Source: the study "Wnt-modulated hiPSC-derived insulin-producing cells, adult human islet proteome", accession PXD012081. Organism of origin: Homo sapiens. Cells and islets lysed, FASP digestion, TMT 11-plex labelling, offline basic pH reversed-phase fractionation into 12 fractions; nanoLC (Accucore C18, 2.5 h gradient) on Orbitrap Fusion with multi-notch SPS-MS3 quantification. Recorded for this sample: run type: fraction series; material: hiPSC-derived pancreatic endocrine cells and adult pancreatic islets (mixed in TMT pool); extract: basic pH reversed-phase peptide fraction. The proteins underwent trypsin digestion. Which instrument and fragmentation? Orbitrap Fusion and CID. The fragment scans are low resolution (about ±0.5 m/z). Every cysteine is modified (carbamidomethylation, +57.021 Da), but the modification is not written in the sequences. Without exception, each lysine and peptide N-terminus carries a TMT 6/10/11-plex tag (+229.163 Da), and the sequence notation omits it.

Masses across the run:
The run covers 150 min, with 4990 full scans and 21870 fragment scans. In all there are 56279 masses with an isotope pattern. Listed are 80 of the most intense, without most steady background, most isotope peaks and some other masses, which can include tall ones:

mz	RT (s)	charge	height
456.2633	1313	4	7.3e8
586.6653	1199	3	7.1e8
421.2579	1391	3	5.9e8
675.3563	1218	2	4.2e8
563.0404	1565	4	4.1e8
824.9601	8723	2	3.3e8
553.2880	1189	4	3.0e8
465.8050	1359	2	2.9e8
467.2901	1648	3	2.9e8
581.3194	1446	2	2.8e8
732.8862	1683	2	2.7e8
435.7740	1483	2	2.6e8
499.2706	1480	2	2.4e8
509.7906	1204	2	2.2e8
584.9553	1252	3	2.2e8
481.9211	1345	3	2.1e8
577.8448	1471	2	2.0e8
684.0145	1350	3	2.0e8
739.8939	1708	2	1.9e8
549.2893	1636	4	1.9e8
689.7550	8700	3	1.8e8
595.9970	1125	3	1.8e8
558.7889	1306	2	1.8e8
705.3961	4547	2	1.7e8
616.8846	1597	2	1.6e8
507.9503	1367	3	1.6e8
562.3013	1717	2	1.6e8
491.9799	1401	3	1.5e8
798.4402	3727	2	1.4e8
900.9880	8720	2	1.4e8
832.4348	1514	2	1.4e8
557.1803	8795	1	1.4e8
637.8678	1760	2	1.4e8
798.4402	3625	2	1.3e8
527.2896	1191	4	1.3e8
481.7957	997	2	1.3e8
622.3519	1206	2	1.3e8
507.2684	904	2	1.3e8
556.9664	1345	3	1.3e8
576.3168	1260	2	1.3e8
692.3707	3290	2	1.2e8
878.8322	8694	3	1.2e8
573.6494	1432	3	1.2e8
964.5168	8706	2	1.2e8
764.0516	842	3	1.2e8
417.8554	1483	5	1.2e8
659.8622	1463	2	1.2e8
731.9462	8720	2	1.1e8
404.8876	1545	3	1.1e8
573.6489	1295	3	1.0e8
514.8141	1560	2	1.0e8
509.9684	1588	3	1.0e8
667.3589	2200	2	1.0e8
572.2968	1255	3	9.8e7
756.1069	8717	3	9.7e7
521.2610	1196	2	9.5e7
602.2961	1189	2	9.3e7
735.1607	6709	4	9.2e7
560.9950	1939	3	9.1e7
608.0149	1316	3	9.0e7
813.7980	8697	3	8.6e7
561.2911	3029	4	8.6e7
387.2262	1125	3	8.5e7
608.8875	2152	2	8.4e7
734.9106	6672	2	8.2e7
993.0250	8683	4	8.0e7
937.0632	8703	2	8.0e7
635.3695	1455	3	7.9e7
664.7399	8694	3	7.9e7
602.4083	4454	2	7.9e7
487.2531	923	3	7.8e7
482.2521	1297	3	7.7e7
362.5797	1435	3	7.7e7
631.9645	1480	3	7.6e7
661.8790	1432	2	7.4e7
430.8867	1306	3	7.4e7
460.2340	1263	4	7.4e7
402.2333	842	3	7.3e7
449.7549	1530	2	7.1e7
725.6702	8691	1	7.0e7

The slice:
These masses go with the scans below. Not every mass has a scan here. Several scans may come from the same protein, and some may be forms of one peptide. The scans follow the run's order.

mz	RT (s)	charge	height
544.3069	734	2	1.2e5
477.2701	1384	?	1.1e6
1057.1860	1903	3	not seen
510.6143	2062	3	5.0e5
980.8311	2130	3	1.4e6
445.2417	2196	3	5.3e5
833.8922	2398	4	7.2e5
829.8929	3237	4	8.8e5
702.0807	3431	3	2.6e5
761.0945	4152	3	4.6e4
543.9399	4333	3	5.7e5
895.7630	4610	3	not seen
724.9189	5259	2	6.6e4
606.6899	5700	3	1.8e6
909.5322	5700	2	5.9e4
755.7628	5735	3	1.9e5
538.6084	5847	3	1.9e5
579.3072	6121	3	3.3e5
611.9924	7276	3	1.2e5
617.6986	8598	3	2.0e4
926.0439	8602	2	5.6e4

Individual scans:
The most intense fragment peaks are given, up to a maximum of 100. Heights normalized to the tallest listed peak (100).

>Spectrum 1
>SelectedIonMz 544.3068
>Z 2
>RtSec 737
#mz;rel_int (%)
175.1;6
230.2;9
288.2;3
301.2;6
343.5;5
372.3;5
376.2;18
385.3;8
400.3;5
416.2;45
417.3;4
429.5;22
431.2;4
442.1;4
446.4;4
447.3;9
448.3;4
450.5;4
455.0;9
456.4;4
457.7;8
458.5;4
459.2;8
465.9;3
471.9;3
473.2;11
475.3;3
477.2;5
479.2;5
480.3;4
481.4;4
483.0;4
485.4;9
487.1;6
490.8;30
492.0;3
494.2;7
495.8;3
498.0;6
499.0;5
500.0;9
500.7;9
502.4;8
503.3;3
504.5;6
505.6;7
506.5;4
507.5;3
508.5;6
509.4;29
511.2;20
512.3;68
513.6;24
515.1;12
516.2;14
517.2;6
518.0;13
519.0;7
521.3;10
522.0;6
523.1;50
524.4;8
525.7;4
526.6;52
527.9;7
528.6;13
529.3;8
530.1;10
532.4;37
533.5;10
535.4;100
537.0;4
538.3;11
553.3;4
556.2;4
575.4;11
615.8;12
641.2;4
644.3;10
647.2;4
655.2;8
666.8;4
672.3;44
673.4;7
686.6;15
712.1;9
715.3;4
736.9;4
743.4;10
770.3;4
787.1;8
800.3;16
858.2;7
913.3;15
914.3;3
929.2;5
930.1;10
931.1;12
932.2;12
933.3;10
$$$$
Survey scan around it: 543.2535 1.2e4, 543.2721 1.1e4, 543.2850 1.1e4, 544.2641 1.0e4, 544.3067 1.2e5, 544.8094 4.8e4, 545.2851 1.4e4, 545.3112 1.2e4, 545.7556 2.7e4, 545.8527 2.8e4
Best hit: ADQAAGGLR
Confidence in the match: almost certain
Lower-ranked matches: nothing close
Protein: Collagen alpha-1(II) chain (COL2A1, P02458)
Labelled peaks: 175.1 = y1; 288.2 = y2; 301.2 = b1; 385.3 = y4-NH3 or y8-H2O 2+; 416.2 = b2; 417.3 = b2 isotope; 473.2 = y5; 516.2 = a3; 535.4 = p-H2O 2+; 672.3 = y7; 673.4 = y7 isotope; 743.4 = b6; 800.3 = b7

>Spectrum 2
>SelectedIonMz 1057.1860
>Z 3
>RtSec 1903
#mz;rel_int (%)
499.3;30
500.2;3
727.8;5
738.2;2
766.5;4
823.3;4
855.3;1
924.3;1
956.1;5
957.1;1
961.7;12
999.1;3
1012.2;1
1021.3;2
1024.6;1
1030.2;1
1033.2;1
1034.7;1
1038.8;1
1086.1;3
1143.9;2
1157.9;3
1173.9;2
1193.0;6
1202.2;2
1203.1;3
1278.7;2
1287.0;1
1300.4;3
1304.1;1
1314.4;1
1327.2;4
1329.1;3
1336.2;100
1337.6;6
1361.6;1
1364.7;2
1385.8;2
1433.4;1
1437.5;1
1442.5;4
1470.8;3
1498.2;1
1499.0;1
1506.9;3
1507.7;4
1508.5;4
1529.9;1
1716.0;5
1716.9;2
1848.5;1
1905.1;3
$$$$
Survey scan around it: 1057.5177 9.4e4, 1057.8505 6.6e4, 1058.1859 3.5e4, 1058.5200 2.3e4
Best hit: GP[+15.9949]P[+15.9949]GPVGPP[+15.9949]GLTGPAGEP[+15.9949]GREGSP[+15.9949]GADGPP[+15.9949]GR
Confidence in the match: about even
Lower-ranked matches: GPP[+15.9949]GP[+15.9949]VGPP[+15.9949]GLTGPAGEP[+15.9949]GREGSP[+15.9949]GADGPP[+15.9949]GR - less likely
Same sequence; the site is what is uncertain.
Protein: Collagen alpha-1(II) chain (COL2A1, P02458), if the peptide is right
Labelled peaks for the first candidate: 499.3 = y5; 727.8 = y15 2+; 766.5 = b6; 823.3 = b7; 961.7 = y31 3+; 1086.1 = b21 2+; 1157.9 = b23 2+; 1327.2 = b27-H2O 2+; 1329.1 = y29 2+; 1336.2 = b27 2+; 1364.7 = b28 2+; 1442.5 = y31 2+; 1716.0 = b17; 1716.9 = b17 isotope

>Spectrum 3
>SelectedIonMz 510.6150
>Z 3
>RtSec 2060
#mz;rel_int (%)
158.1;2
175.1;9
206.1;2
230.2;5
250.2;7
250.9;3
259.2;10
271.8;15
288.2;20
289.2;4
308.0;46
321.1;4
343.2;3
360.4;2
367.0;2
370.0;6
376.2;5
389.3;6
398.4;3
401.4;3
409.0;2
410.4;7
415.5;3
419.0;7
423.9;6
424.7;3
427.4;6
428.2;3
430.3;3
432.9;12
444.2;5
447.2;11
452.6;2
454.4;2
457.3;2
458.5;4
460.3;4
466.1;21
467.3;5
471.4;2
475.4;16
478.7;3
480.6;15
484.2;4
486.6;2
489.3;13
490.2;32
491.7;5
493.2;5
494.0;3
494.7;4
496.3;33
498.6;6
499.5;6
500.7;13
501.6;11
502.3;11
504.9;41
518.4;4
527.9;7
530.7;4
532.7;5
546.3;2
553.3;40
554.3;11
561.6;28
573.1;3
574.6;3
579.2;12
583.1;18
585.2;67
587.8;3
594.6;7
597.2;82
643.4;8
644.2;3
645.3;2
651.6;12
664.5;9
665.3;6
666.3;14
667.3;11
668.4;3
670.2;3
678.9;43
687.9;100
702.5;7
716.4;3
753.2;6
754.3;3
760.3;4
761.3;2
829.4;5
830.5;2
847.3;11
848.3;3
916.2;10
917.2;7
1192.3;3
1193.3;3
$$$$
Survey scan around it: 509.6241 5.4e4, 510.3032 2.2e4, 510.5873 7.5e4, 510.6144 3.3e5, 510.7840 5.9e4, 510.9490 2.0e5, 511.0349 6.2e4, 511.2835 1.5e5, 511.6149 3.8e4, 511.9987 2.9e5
Best hit: IRDYSLSGAYR
Confidence in the match: almost certain
Lower-ranked matches: nothing close
Protein: Pseudouridylate synthase 7 homolog (PUS7, Q96PZ0)
Labelled peaks: 175.1 = y1; 308.0 = b3 2+; 343.2 = b1; 409.0 = y3; 432.9 = b5 2+; 466.1 = y4; 467.3 = y4 isotope; 480.6 = b6-H2O 2+ or b6-NH3 2+; 489.3 = b6 2+; 504.9 = p-H2O 3+; 553.3 = y5; 554.3 = y5 isotope; 561.6 = b8 2+; 585.2 = y10-H2O 2+; 597.2 = b9 2+; 666.3 = y6; 753.2 = y7; 754.3 = y7 isotope; 916.2 = y8; 917.2 = y8 isotope

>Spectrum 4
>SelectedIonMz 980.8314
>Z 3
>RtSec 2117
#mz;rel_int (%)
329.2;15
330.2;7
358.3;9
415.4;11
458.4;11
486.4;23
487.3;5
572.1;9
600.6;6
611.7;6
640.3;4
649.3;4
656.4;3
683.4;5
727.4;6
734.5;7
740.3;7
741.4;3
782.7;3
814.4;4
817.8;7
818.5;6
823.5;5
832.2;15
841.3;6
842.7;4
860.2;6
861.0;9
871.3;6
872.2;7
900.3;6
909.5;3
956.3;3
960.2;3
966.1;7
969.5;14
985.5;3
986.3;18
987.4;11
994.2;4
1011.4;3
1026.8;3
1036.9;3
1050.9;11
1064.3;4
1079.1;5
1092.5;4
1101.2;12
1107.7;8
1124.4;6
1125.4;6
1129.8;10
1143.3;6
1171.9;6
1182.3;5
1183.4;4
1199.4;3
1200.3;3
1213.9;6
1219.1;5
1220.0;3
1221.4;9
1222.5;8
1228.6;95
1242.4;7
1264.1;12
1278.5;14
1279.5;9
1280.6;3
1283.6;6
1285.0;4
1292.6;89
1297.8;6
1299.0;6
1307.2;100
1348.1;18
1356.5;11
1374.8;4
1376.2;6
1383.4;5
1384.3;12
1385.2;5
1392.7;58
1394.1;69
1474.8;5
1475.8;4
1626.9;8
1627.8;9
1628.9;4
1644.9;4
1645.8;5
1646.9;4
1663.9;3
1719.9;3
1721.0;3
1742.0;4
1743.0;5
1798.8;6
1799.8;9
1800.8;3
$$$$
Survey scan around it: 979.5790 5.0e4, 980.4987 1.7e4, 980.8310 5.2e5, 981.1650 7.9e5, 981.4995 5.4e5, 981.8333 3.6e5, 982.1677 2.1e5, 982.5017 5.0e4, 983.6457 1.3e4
Best hit: QGAP[+15.9949]GASGDRGPP[+15.9949]GPVGPP[+15.9949]GLTGPAGEPGR
Confidence in the match: more likely than not
Lower-ranked matches: nothing close
Protein: Collagen alpha-1(II) chain (COL2A1, P02458), if the peptide is right
Labelled peaks: 329.2 = y3; 358.3 = b1; 415.4 = b2; 458.4 = y4 or a3; 486.4 = b3; 487.3 = b3 isotope; 572.1 = b10 2+; 656.4 = b5; 683.4 = y7; 727.4 = b6; 740.3 = y8; 741.4 = y8 isotope; 782.7 = b15 2+; 832.2 = b16 2+; 841.3 = y9; 986.3 = b9; 987.4 = b9 isotope; 994.2 = b20 2+; 1050.9 = b21 2+; 1064.3 = y23 2+; 1101.2 = b22 2+; 1107.7 = y24 2+; 1129.8 = b23 2+; 1143.3 = y25 2+; 1213.9 = b25 2+; 1228.6 = y27 2+; 1242.4 = b26 2+; 1264.1 = y28 2+; 1278.5 = y14; 1279.5 = y14 isotope; 1292.6 = y29 2+; 1392.7 = b13-NH3; 1474.8 = y16; 1475.8 = y16 isotope; 1627.8 = y18-NH3; 1628.9 = y18-NH3 isotope; 1719.9 = b17; 1721.0 = b17 isotope; 1742.0 = y19; 1743.0 = y19 isotope

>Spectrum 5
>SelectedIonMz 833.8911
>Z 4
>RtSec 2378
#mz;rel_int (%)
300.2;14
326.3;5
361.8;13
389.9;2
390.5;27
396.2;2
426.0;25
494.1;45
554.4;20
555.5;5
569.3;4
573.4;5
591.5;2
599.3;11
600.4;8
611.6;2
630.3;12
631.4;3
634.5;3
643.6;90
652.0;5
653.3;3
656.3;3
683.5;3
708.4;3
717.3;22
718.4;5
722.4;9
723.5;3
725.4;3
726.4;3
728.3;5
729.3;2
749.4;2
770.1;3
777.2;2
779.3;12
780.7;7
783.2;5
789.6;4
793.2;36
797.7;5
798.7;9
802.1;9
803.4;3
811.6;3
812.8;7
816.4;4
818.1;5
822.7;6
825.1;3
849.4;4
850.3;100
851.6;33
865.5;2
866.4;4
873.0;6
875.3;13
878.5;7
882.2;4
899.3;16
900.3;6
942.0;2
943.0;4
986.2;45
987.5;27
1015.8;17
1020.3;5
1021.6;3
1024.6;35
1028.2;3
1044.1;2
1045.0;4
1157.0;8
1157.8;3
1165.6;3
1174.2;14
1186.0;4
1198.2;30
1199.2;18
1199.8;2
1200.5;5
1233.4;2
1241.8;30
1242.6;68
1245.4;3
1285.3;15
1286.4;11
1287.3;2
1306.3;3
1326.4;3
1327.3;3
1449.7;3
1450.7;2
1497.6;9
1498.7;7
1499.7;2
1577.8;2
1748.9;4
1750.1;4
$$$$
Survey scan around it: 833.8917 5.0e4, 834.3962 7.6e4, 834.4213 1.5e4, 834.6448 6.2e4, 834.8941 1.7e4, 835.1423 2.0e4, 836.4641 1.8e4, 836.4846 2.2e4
Best hit: GPP[+15.9949]GPAGAP[+15.9949]GPQGFQGNP[+15.9949]GEP[+15.9949]GEP[+15.9949]GVSGPMGP[+15.9949]R
Confidence in the match: about even
Lower-ranked matches: GP[+15.9949]PGPAGAP[+15.9949]GPQGFQGNP[+15.9949]GEP[+15.9949]GEP[+15.9949]GVSGPM[+15.9949]GPR - less likely
Same sequence; the site is what is uncertain.
Protein: Collagen alpha-1(II) chain (COL2A1, P02458), if the peptide is right
Labelled peaks for the first candidate: 361.8 = b6 2+; 426.0 = b8 2+; 494.1 = y10 2+; 554.4 = b4; 555.5 = b4 isotope; 573.4 = y5; 630.3 = y6; 631.4 = y6 isotope; 643.6 = y13 2+; 717.3 = y7; 718.4 = y7 isotope; 722.4 = b6; 723.5 = b6 isotope; 779.3 = b7; 793.2 = y16 2+; 816.4 = y8; 850.3 = b8; 875.3 = b17 2+; 878.5 = y18 2+; 986.2 = y10; 1015.8 = y20 2+; 1020.3 = b10; 1024.6 = b20 2+; 1157.0 = y23 2+; 1174.2 = b23 2+; 1241.8 = y25 2+; 1245.4 = b12; 1285.3 = y13; 1286.4 = y13 isotope; 1449.7 = b14; 1450.7 = b14 isotope; 1577.8 = b15; 1748.9 = b17; 1750.1 = b17 isotope

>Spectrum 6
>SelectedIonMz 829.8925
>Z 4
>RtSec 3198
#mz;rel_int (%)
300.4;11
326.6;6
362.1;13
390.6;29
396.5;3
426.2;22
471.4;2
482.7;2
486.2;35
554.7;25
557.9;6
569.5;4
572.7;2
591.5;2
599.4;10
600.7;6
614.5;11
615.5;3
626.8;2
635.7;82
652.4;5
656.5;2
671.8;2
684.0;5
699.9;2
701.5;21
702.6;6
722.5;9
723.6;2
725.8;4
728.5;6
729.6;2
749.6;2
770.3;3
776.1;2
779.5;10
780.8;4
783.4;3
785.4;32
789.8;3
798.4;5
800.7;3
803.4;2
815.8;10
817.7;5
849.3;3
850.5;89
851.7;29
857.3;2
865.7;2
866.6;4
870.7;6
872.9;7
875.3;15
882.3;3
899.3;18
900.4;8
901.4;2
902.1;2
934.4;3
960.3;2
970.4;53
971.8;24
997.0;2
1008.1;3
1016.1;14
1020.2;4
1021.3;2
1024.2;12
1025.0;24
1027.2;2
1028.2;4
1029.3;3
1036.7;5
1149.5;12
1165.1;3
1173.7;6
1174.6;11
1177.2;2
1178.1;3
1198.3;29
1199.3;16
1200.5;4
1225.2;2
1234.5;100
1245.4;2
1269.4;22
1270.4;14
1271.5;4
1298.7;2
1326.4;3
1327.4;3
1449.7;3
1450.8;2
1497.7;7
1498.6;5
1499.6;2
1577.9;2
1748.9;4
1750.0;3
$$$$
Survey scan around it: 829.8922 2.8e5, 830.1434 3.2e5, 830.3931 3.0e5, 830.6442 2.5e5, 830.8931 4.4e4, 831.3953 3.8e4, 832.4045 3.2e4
Best hit: GPP[+15.9949]GPAGAP[+15.9949]GPQGFQGNP[+15.9949]GEP[+15.9949]GEP[+15.9949]GVSGPMGPR
Confidence in the match: more likely than not
Lower-ranked matches: nothing close
Protein: Collagen alpha-1(II) chain (COL2A1, P02458), if the peptide is right
Labelled peaks: 486.2 = y10 2+; 614.5 = y6; 615.5 = y6 isotope; 635.7 = y13 2+; 701.5 = y7; 702.6 = y7 isotope; 722.5 = b6; 723.6 = b6 isotope; 728.5 = y15 2+; 779.5 = b7; 850.5 = b8; 870.7 = y18 2+; 875.3 = b17 2+; 970.4 = y10; 1008.1 = y20 2+; 1036.7 = y21 2+; 1149.5 = y23 2+; 1234.5 = y25 2+; 1269.4 = y13 or y26 2+; 1449.7 = b14; 1450.8 = b14 isotope; 1577.9 = b15; 1748.9 = b17; 1750.0 = b17 isotope

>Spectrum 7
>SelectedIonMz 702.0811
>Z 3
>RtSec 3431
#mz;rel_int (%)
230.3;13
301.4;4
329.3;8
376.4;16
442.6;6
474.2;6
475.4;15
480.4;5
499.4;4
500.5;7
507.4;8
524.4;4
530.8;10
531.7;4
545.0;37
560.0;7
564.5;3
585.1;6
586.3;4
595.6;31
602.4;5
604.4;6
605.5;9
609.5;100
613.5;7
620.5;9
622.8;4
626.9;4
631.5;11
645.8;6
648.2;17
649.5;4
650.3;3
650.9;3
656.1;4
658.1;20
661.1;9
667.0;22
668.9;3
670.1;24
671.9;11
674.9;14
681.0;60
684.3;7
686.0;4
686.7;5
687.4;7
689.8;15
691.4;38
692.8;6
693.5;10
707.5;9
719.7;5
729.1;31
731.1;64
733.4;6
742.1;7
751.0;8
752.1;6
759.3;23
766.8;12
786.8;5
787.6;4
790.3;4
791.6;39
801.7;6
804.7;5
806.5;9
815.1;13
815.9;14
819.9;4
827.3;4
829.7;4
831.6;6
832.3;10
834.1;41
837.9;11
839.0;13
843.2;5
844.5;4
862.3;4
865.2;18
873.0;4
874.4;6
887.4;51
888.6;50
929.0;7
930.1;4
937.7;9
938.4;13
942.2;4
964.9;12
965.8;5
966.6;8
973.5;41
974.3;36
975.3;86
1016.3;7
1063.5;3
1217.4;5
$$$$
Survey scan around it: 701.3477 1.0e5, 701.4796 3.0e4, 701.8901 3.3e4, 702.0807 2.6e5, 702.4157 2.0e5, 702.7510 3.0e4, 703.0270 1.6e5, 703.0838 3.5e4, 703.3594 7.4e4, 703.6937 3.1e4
Best hit: VICKEEPVSEVK
Confidence in the match: almost certain
Lower-ranked matches: nothing close
Protein: Formin-binding protein 4 (FNBP4, Q8N3X1)
Labelled peaks: 329.3 = b1; 376.4 = y1; 475.4 = y2; 545.0 = b5 2+; 602.4 = b3; 604.4 = y3; 609.5 = b6 2+; 658.1 = b7 2+; 691.4 = y4; 707.5 = b8 2+; 751.0 = b9 2+; 806.5 = b10-H2O 2+; 815.9 = b10 2+; 832.3 = y10 2+; 865.2 = b11 2+; 887.4 = y6

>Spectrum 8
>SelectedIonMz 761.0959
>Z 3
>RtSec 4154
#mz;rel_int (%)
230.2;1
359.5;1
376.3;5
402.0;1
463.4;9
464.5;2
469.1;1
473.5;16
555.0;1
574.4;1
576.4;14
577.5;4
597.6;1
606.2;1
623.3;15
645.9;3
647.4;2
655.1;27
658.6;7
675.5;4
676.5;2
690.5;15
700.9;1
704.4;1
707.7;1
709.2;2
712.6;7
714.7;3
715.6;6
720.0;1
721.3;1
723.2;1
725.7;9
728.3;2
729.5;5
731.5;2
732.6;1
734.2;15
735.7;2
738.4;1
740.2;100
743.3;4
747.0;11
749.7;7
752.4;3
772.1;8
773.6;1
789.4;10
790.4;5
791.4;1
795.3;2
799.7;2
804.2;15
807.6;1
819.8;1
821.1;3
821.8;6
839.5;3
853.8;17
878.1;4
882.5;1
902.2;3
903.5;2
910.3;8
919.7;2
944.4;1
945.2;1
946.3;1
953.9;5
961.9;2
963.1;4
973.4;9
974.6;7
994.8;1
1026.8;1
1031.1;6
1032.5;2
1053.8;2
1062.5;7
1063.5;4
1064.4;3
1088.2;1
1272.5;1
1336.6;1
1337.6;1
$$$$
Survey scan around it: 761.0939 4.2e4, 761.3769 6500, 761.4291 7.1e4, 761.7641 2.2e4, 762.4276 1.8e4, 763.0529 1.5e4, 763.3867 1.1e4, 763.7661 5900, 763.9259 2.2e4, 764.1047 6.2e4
Best hit: ENKDTM[+15.9949]DAINVLSK
Confidence in the match: almost certain
Lower-ranked matches: nothing close
Protein: Pseudouridylate synthase 7 homolog (PUS7, Q96PZ0)
Labelled peaks: 376.3 = y1; 463.4 = y2; 464.5 = y2 isotope; 473.5 = b4 2+ or b2; 576.4 = y3; 577.5 = y3 isotope; 645.9 = b7-H2O 2+; 655.1 = b7 2+; 658.6 = y4-NH3; 675.5 = y4; 676.5 = y4 isotope; 690.5 = b8 2+; 747.0 = b9 2+; 789.4 = y5; 790.4 = y5 isotope; 804.2 = b10 2+; 853.8 = b11 2+; 910.3 = b12 2+; 973.4 = y7

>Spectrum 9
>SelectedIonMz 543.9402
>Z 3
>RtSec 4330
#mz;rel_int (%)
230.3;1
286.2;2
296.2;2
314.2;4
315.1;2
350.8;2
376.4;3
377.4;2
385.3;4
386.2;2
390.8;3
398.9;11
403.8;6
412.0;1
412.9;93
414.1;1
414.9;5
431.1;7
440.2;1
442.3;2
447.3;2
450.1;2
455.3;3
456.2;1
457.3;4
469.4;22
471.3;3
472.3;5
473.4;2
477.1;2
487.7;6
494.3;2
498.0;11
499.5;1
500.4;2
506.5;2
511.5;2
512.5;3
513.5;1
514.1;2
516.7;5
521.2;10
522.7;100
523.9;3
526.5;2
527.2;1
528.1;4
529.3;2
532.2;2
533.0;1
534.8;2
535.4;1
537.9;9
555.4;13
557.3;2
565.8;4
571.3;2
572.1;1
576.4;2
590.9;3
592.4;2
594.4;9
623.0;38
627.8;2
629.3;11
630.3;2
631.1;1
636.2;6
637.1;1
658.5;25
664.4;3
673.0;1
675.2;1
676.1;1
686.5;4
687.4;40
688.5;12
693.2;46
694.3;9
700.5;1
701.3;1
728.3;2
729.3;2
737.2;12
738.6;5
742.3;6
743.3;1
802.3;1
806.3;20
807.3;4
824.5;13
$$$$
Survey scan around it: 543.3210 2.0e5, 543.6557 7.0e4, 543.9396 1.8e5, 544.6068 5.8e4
Best hit: FYFHLGDAM[+15.9949]QR
Confidence in the match: almost certain
Lower-ranked matches: nothing close
Protein: Aspartyl/asparaginyl beta-hydroxylase (ASPH, Q12797)
Labelled peaks: 412.9 = b4 2+; 469.4 = b5 2+; 472.3 = y8 2+; 498.0 = b6 2+; 521.2 = y4; 555.4 = b7 2+; 590.9 = b8 2+; 636.2 = y5; 637.1 = y5 isotope; 664.4 = b9 2+; 687.4 = b3; 688.5 = b3 isotope; 693.2 = y6; 694.3 = y6 isotope; 806.3 = y7; 807.3 = y7 isotope; 824.5 = b4

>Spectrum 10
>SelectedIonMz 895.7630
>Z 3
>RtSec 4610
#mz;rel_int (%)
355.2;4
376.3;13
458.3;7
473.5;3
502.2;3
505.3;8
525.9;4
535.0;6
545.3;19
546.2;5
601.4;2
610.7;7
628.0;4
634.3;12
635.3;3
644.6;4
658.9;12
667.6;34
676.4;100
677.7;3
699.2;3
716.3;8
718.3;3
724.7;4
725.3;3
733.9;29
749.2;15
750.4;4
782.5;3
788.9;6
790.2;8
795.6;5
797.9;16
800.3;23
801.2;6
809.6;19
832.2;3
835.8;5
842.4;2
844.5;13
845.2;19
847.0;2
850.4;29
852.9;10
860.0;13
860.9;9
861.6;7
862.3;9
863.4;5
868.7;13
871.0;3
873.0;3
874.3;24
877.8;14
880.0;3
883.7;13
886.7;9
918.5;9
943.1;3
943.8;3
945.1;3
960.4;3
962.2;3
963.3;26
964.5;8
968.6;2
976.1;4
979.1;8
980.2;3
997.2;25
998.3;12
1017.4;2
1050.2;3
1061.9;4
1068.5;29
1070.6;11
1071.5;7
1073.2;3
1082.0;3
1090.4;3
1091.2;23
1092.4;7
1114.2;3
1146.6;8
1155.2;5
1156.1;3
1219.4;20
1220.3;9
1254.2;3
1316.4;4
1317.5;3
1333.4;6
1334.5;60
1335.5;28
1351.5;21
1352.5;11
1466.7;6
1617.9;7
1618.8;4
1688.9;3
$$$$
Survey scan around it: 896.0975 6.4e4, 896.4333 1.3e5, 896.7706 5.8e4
Best hit: VESPGTYQQDPWAM[+15.9949]TDEEK
Confidence in the match: almost certain
Lower-ranked matches: nothing close
Protein: AH receptor-interacting protein (AIP, O00170)
Labelled peaks: 376.3 = y1; 458.3 = b2; 505.3 = y2; 545.3 = b3; 546.2 = b3 isotope; 634.3 = y3; 635.3 = y3 isotope; 658.9 = b10-H2O 2+; 667.6 = b10 2+; 676.4 = y9 2+; 699.2 = b5; 716.3 = b11 2+; 733.9 = y10 2+; 749.2 = y4; 750.4 = y4 isotope; 797.9 = y11 2+; 800.3 = b6; 801.2 = b6 isotope; 809.6 = b12 2+; 832.2 = y5-H2O; 845.2 = b13 2+; 850.4 = y5; 852.9 = y12-H2O 2+; 862.3 = y12 2+; 918.5 = b14 2+; 963.3 = b7; 964.5 = b7 isotope; 997.2 = y6; 998.3 = y6 isotope; 1068.5 = y7; 1070.6 = y16 2+; 1091.2 = b8 or b17 2+; 1219.4 = b9; 1220.3 = b9 isotope; 1334.5 = b10; 1335.5 = b10 isotope; 1351.5 = y9; 1352.5 = y9 isotope; 1466.7 = y10

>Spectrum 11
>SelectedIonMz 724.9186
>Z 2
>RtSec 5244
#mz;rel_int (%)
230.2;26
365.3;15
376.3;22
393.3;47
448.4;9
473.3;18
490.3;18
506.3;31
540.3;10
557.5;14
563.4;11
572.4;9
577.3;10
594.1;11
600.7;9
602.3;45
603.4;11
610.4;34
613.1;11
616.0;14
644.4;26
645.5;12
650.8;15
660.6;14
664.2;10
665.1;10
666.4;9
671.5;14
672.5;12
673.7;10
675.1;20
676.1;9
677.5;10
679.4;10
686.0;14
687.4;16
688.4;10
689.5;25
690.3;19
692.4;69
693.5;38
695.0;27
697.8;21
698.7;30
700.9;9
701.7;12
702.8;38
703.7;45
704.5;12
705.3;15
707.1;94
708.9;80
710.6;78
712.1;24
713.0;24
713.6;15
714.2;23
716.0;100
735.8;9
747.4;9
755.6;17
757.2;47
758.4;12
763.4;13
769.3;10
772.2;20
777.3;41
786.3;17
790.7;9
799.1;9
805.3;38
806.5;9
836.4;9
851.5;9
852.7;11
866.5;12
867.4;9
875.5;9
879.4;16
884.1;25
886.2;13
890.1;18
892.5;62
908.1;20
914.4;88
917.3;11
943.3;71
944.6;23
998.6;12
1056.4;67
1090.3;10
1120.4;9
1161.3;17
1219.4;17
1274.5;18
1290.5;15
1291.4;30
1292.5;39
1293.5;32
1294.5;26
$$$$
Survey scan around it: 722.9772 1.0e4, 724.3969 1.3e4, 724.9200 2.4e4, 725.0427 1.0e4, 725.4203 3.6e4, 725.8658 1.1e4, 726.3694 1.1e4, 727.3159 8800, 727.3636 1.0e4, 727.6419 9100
Best hit: YIGEISPTALR
Confidence in the match: almost certain
Lower-ranked matches: nothing close
Protein: Solute carrier family 2, facilitated glucose transporter member 14 (SLC2A14, Q8TDB8) (or a close relative)
Labelled peaks: 393.3 = b1; 506.3 = b2; 644.4 = y6; 645.5 = y6 isotope; 664.2 = a4; 692.4 = b4; 693.5 = b4 isotope; 716.0 = p-H2O 2+; 757.2 = y7; 758.4 = y7 isotope; 805.3 = b5; 886.2 = y8; 892.5 = b6; 943.3 = y9; 1056.4 = y10; 1274.5 = b10

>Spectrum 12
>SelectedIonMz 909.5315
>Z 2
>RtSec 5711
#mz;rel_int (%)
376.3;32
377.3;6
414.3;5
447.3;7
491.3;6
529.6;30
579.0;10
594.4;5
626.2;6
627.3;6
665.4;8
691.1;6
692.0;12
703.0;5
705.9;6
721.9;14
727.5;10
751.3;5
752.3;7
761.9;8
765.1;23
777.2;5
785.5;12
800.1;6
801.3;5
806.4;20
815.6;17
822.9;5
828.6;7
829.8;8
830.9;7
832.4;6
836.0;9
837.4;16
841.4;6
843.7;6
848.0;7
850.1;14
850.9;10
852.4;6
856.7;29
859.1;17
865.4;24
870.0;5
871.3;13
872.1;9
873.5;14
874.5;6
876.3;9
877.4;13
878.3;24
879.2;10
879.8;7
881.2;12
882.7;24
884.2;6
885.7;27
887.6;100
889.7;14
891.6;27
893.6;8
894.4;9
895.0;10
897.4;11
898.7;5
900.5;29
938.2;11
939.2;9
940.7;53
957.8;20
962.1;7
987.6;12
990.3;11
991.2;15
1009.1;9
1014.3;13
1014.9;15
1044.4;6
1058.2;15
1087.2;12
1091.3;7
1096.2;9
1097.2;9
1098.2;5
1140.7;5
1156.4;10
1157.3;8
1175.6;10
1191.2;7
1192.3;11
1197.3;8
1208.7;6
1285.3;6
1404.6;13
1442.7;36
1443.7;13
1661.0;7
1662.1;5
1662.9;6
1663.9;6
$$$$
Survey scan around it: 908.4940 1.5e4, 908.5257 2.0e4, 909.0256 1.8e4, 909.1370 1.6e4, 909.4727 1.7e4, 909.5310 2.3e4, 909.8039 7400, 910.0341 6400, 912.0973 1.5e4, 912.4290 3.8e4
Best hit: LIRDEGLAVMDK
Confidence in the match: highly likely
Lower-ranked matches: nothing close
Protein: Aspartyl/asparaginyl beta-hydroxylase (ASPH, Q12797)
Labelled peaks: 376.3 = y1; 377.3 = y1 isotope; 491.3 = y2; 727.5 = b4; 828.6 = a5; 856.7 = b5; 900.5 = p-H2O 2+; 1442.7 = b11; 1443.7 = b11 isotope

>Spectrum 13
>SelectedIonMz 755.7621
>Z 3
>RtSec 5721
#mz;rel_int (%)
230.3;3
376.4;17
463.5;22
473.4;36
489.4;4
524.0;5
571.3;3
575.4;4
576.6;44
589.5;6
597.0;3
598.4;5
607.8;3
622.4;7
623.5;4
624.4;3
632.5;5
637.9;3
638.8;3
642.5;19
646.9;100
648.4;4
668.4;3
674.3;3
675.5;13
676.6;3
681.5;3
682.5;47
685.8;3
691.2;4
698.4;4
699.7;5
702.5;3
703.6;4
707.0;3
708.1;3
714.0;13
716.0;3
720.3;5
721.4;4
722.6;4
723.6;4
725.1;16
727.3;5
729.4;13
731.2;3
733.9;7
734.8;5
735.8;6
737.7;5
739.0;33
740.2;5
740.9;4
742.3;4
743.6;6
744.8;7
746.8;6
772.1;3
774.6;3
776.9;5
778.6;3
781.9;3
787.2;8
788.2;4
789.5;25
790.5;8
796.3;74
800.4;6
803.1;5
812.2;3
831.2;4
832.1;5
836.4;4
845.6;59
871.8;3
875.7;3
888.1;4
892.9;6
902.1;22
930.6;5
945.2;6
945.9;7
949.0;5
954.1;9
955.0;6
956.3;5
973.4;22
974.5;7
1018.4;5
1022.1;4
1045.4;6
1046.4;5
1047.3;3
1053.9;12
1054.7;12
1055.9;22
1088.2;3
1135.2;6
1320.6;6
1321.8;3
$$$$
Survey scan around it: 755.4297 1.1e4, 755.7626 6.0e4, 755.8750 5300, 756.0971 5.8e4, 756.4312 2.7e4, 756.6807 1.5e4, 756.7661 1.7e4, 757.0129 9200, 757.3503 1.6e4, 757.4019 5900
Against scan 8, the neutral mass is about 16.00 Da lighter. Recurring here: scan 8's y1, y2, y3, y4, y5 and y7. Moved by the same mass, divided by the ion's charge: that scan's b7 2+ to 646.9, b8 2+ to 682.5, b9 2+ to 739.0, b10 2+ to 796.3, b11 2+ to 845.6.
Best hit: ENKDTMDAINVLSK
Confidence in the match: almost certain
Lower-ranked matches: nothing close
Protein: Pseudouridylate synthase 7 homolog (PUS7, Q96PZ0)
Labelled peaks: 376.4 = y1; 463.5 = y2; 473.4 = b2 or b4 2+; 576.6 = y3; 646.9 = b7 2+; 675.5 = y4; 676.6 = y4 isotope; 682.5 = b8 2+; 739.0 = b9 2+; 787.2 = b10-H2O 2+; 789.5 = y5; 790.5 = y5 isotope; 796.3 = b10 2+; 845.6 = b11 2+; 902.1 = b12 2+; 954.1 = y13 2+; 973.4 = y7; 974.5 = y7 isotope

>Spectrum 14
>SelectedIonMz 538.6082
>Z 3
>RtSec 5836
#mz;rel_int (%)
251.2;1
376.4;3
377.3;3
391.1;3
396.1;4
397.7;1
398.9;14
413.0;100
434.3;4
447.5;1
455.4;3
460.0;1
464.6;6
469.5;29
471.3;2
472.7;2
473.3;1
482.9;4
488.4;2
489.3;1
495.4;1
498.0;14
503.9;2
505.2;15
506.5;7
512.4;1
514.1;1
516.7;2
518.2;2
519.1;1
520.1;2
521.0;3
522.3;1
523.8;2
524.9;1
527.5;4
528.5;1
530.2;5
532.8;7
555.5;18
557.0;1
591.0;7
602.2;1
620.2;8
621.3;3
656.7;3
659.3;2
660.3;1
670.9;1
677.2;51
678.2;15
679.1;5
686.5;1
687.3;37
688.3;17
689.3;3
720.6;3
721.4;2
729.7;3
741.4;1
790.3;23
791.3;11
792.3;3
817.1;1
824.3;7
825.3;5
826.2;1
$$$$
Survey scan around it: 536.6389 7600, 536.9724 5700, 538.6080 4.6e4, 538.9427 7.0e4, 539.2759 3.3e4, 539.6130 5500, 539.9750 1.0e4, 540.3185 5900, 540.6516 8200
Relative to scan 9, the neutral mass is about 16.00 Da lighter. The peaks in common include scan 9's b3, b4, b4 2+, b5 2+, b6 2+ and b7 2+. Shifted by that mass: scan 9's y4 to 505.2, y5 to 620.2, y6 to 677.2, y7 to 790.3.
Best hit: FYFHLGDAMQR
Confidence in the match: almost certain
Lower-ranked matches: nothing close
Protein: Aspartyl/asparaginyl beta-hydroxylase (ASPH, Q12797)
Labelled peaks: 413.0 = b4 2+; 434.3 = y3; 469.5 = b5 2+; 498.0 = b6 2+; 505.2 = y4; 555.5 = b7 2+; 620.2 = y5; 621.3 = y5 isotope; 677.2 = y6; 678.2 = y6 isotope; 687.3 = b3; 688.3 = b3 isotope; 790.3 = y7; 791.3 = y7 isotope; 824.3 = b4; 825.3 = b4 isotope

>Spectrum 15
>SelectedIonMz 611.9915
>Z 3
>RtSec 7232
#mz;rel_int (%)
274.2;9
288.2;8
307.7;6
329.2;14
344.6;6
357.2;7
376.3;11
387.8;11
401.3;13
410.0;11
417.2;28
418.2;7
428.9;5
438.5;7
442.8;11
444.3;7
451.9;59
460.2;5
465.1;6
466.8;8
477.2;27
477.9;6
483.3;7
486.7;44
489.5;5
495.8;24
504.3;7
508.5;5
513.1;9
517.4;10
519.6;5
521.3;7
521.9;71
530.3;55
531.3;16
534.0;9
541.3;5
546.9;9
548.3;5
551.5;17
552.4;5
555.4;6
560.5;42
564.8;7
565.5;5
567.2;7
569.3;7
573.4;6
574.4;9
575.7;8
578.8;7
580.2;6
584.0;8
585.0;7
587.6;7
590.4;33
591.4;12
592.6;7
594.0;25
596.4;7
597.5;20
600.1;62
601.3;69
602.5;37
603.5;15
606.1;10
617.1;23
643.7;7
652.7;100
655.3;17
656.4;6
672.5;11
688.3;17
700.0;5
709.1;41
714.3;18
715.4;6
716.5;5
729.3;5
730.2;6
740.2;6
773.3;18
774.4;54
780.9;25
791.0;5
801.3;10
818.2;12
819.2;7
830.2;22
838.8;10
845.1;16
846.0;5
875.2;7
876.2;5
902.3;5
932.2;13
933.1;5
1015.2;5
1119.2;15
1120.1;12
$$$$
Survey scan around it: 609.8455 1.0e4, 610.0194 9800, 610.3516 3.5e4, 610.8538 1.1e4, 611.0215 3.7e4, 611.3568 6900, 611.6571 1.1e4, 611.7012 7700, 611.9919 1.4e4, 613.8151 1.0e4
Best hit: TLPM[+15.9949]LTSACPGWVR
Confidence in the match: highly likely
Lower-ranked matches: VPDNYGDEIAIELR with an M+1 precursor - less likely
More than one sequence is compatible with the scan.
Protein: Nuclear prelamin A recognition factor (NARF, Q9UHQ1)
Labelled peaks for the first candidate: 274.2 = y2; 387.8 = y6 2+; 444.3 = b2; 451.9 = b6 2+; 460.2 = y3; 466.8 = y8 2+; 517.4 = y4 or y9 2+; 521.9 = b8-H2O 2+; 541.3 = b3; 596.4 = y5-H2O; 606.1 = p-H2O 3+; 688.3 = b4 or b11 2+; 774.4 = y6; 780.9 = b12 2+; 801.3 = b5

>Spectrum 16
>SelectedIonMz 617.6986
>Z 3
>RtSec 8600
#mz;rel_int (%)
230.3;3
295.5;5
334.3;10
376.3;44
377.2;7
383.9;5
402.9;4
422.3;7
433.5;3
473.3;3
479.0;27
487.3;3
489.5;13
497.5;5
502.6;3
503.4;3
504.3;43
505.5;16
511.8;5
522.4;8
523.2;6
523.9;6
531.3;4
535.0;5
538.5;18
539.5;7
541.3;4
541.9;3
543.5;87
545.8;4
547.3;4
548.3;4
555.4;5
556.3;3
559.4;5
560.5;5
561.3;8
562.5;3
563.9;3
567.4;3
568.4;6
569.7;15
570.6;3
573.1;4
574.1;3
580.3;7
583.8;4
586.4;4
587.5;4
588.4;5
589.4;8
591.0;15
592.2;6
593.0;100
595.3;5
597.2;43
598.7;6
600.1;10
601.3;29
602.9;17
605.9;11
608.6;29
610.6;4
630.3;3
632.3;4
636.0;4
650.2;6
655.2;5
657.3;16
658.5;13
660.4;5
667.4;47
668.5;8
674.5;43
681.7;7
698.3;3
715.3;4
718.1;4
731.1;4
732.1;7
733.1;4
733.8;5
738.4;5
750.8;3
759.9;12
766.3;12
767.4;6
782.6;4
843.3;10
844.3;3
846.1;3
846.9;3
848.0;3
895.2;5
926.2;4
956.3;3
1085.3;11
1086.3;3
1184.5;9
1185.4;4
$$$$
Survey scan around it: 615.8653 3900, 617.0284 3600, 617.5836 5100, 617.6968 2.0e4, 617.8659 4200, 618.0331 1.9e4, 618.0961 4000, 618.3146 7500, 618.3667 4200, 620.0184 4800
Best hit: VILCQLEVYQK
Confidence in the match: almost certain
Lower-ranked matches: nothing close
Protein: BRCA1-A complex subunit RAP80 (UIMC1, Q96RL1)
Labelled peaks: 334.3 = y3 2+; 376.3 = y1; 377.2 = y1 isotope; 479.0 = b6 2+; 504.3 = y2; 505.5 = y2 isotope; 543.5 = b7 2+; 555.4 = b3; 593.0 = b8 2+; 667.4 = y3; 668.5 = y3 isotope; 674.5 = b9 2+; 715.3 = b4; 766.3 = y4; 767.4 = y4 isotope; 843.3 = b5; 844.3 = b5 isotope; 1085.3 = b7; 1086.3 = b7 isotope; 1184.5 = b8; 1185.4 = b8 isotope

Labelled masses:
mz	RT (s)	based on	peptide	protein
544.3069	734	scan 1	ADQAAGGLR	COL2A1
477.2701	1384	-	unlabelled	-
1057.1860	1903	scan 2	GP[+15.9949]P[+15.9949]GPVGPP[+15.9949]GLTGPAGEP[+15.9949]GREGSP[+15.9949]GADGPP[+15.9949]GR (uncertain)	COL2A1, if the peptide is right
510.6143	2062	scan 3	IRDYSLSGAYR	PUS7
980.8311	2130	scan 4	QGAP[+15.9949]GASGDRGPP[+15.9949]GPVGPP[+15.9949]GLTGPAGEPGR (uncertain)	COL2A1, if the peptide is right
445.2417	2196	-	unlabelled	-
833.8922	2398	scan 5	GPP[+15.9949]GPAGAP[+15.9949]GPQGFQGNP[+15.9949]GEP[+15.9949]GEP[+15.9949]GVSGPMGP[+15.9949]R (only a guess)	COL2A1, if the peptide is right
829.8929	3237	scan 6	GPP[+15.9949]GPAGAP[+15.9949]GPQGFQGNP[+15.9949]GEP[+15.9949]GEP[+15.9949]GVSGPMGPR (uncertain)	COL2A1, if the peptide is right
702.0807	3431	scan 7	VICKEEPVSEVK	FNBP4
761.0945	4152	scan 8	ENKDTM[+15.9949]DAINVLSK	PUS7
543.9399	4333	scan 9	FYFHLGDAM[+15.9949]QR	ASPH
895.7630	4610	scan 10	VESPGTYQQDPWAM[+15.9949]TDEEK	AIP
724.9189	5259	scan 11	YIGEISPTALR	SLC2A14 (or a close relative)
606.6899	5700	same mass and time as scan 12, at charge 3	LIRDEGLAVMDK	ASPH
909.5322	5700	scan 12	LIRDEGLAVMDK	ASPH
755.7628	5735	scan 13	ENKDTMDAINVLSK	PUS7
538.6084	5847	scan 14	FYFHLGDAMQR	ASPH
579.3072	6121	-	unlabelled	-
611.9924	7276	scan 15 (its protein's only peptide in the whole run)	TLPM[+15.9949]LTSACPGWVR	NARF (rests on one peptide)
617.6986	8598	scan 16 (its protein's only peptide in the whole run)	VILCQLEVYQK	UIMC1 (rests on one peptide)
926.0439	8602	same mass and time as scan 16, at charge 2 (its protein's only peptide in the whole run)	VILCQLEVYQK	UIMC1 (rests on one peptide)

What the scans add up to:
- Scans 3, 8 and 13: 2 peptides of Pseudouridylate synthase 7 homolog (PUS7, Q96PZ0). These scans cover residues 265-278 and 565-575 of its 661 residues.
- Scans 9, 12 and 14: 2 peptides of Aspartyl/asparaginyl beta-hydroxylase (ASPH, Q12797). These scans cover residues 527-537 and 596-607 of its 758 residues.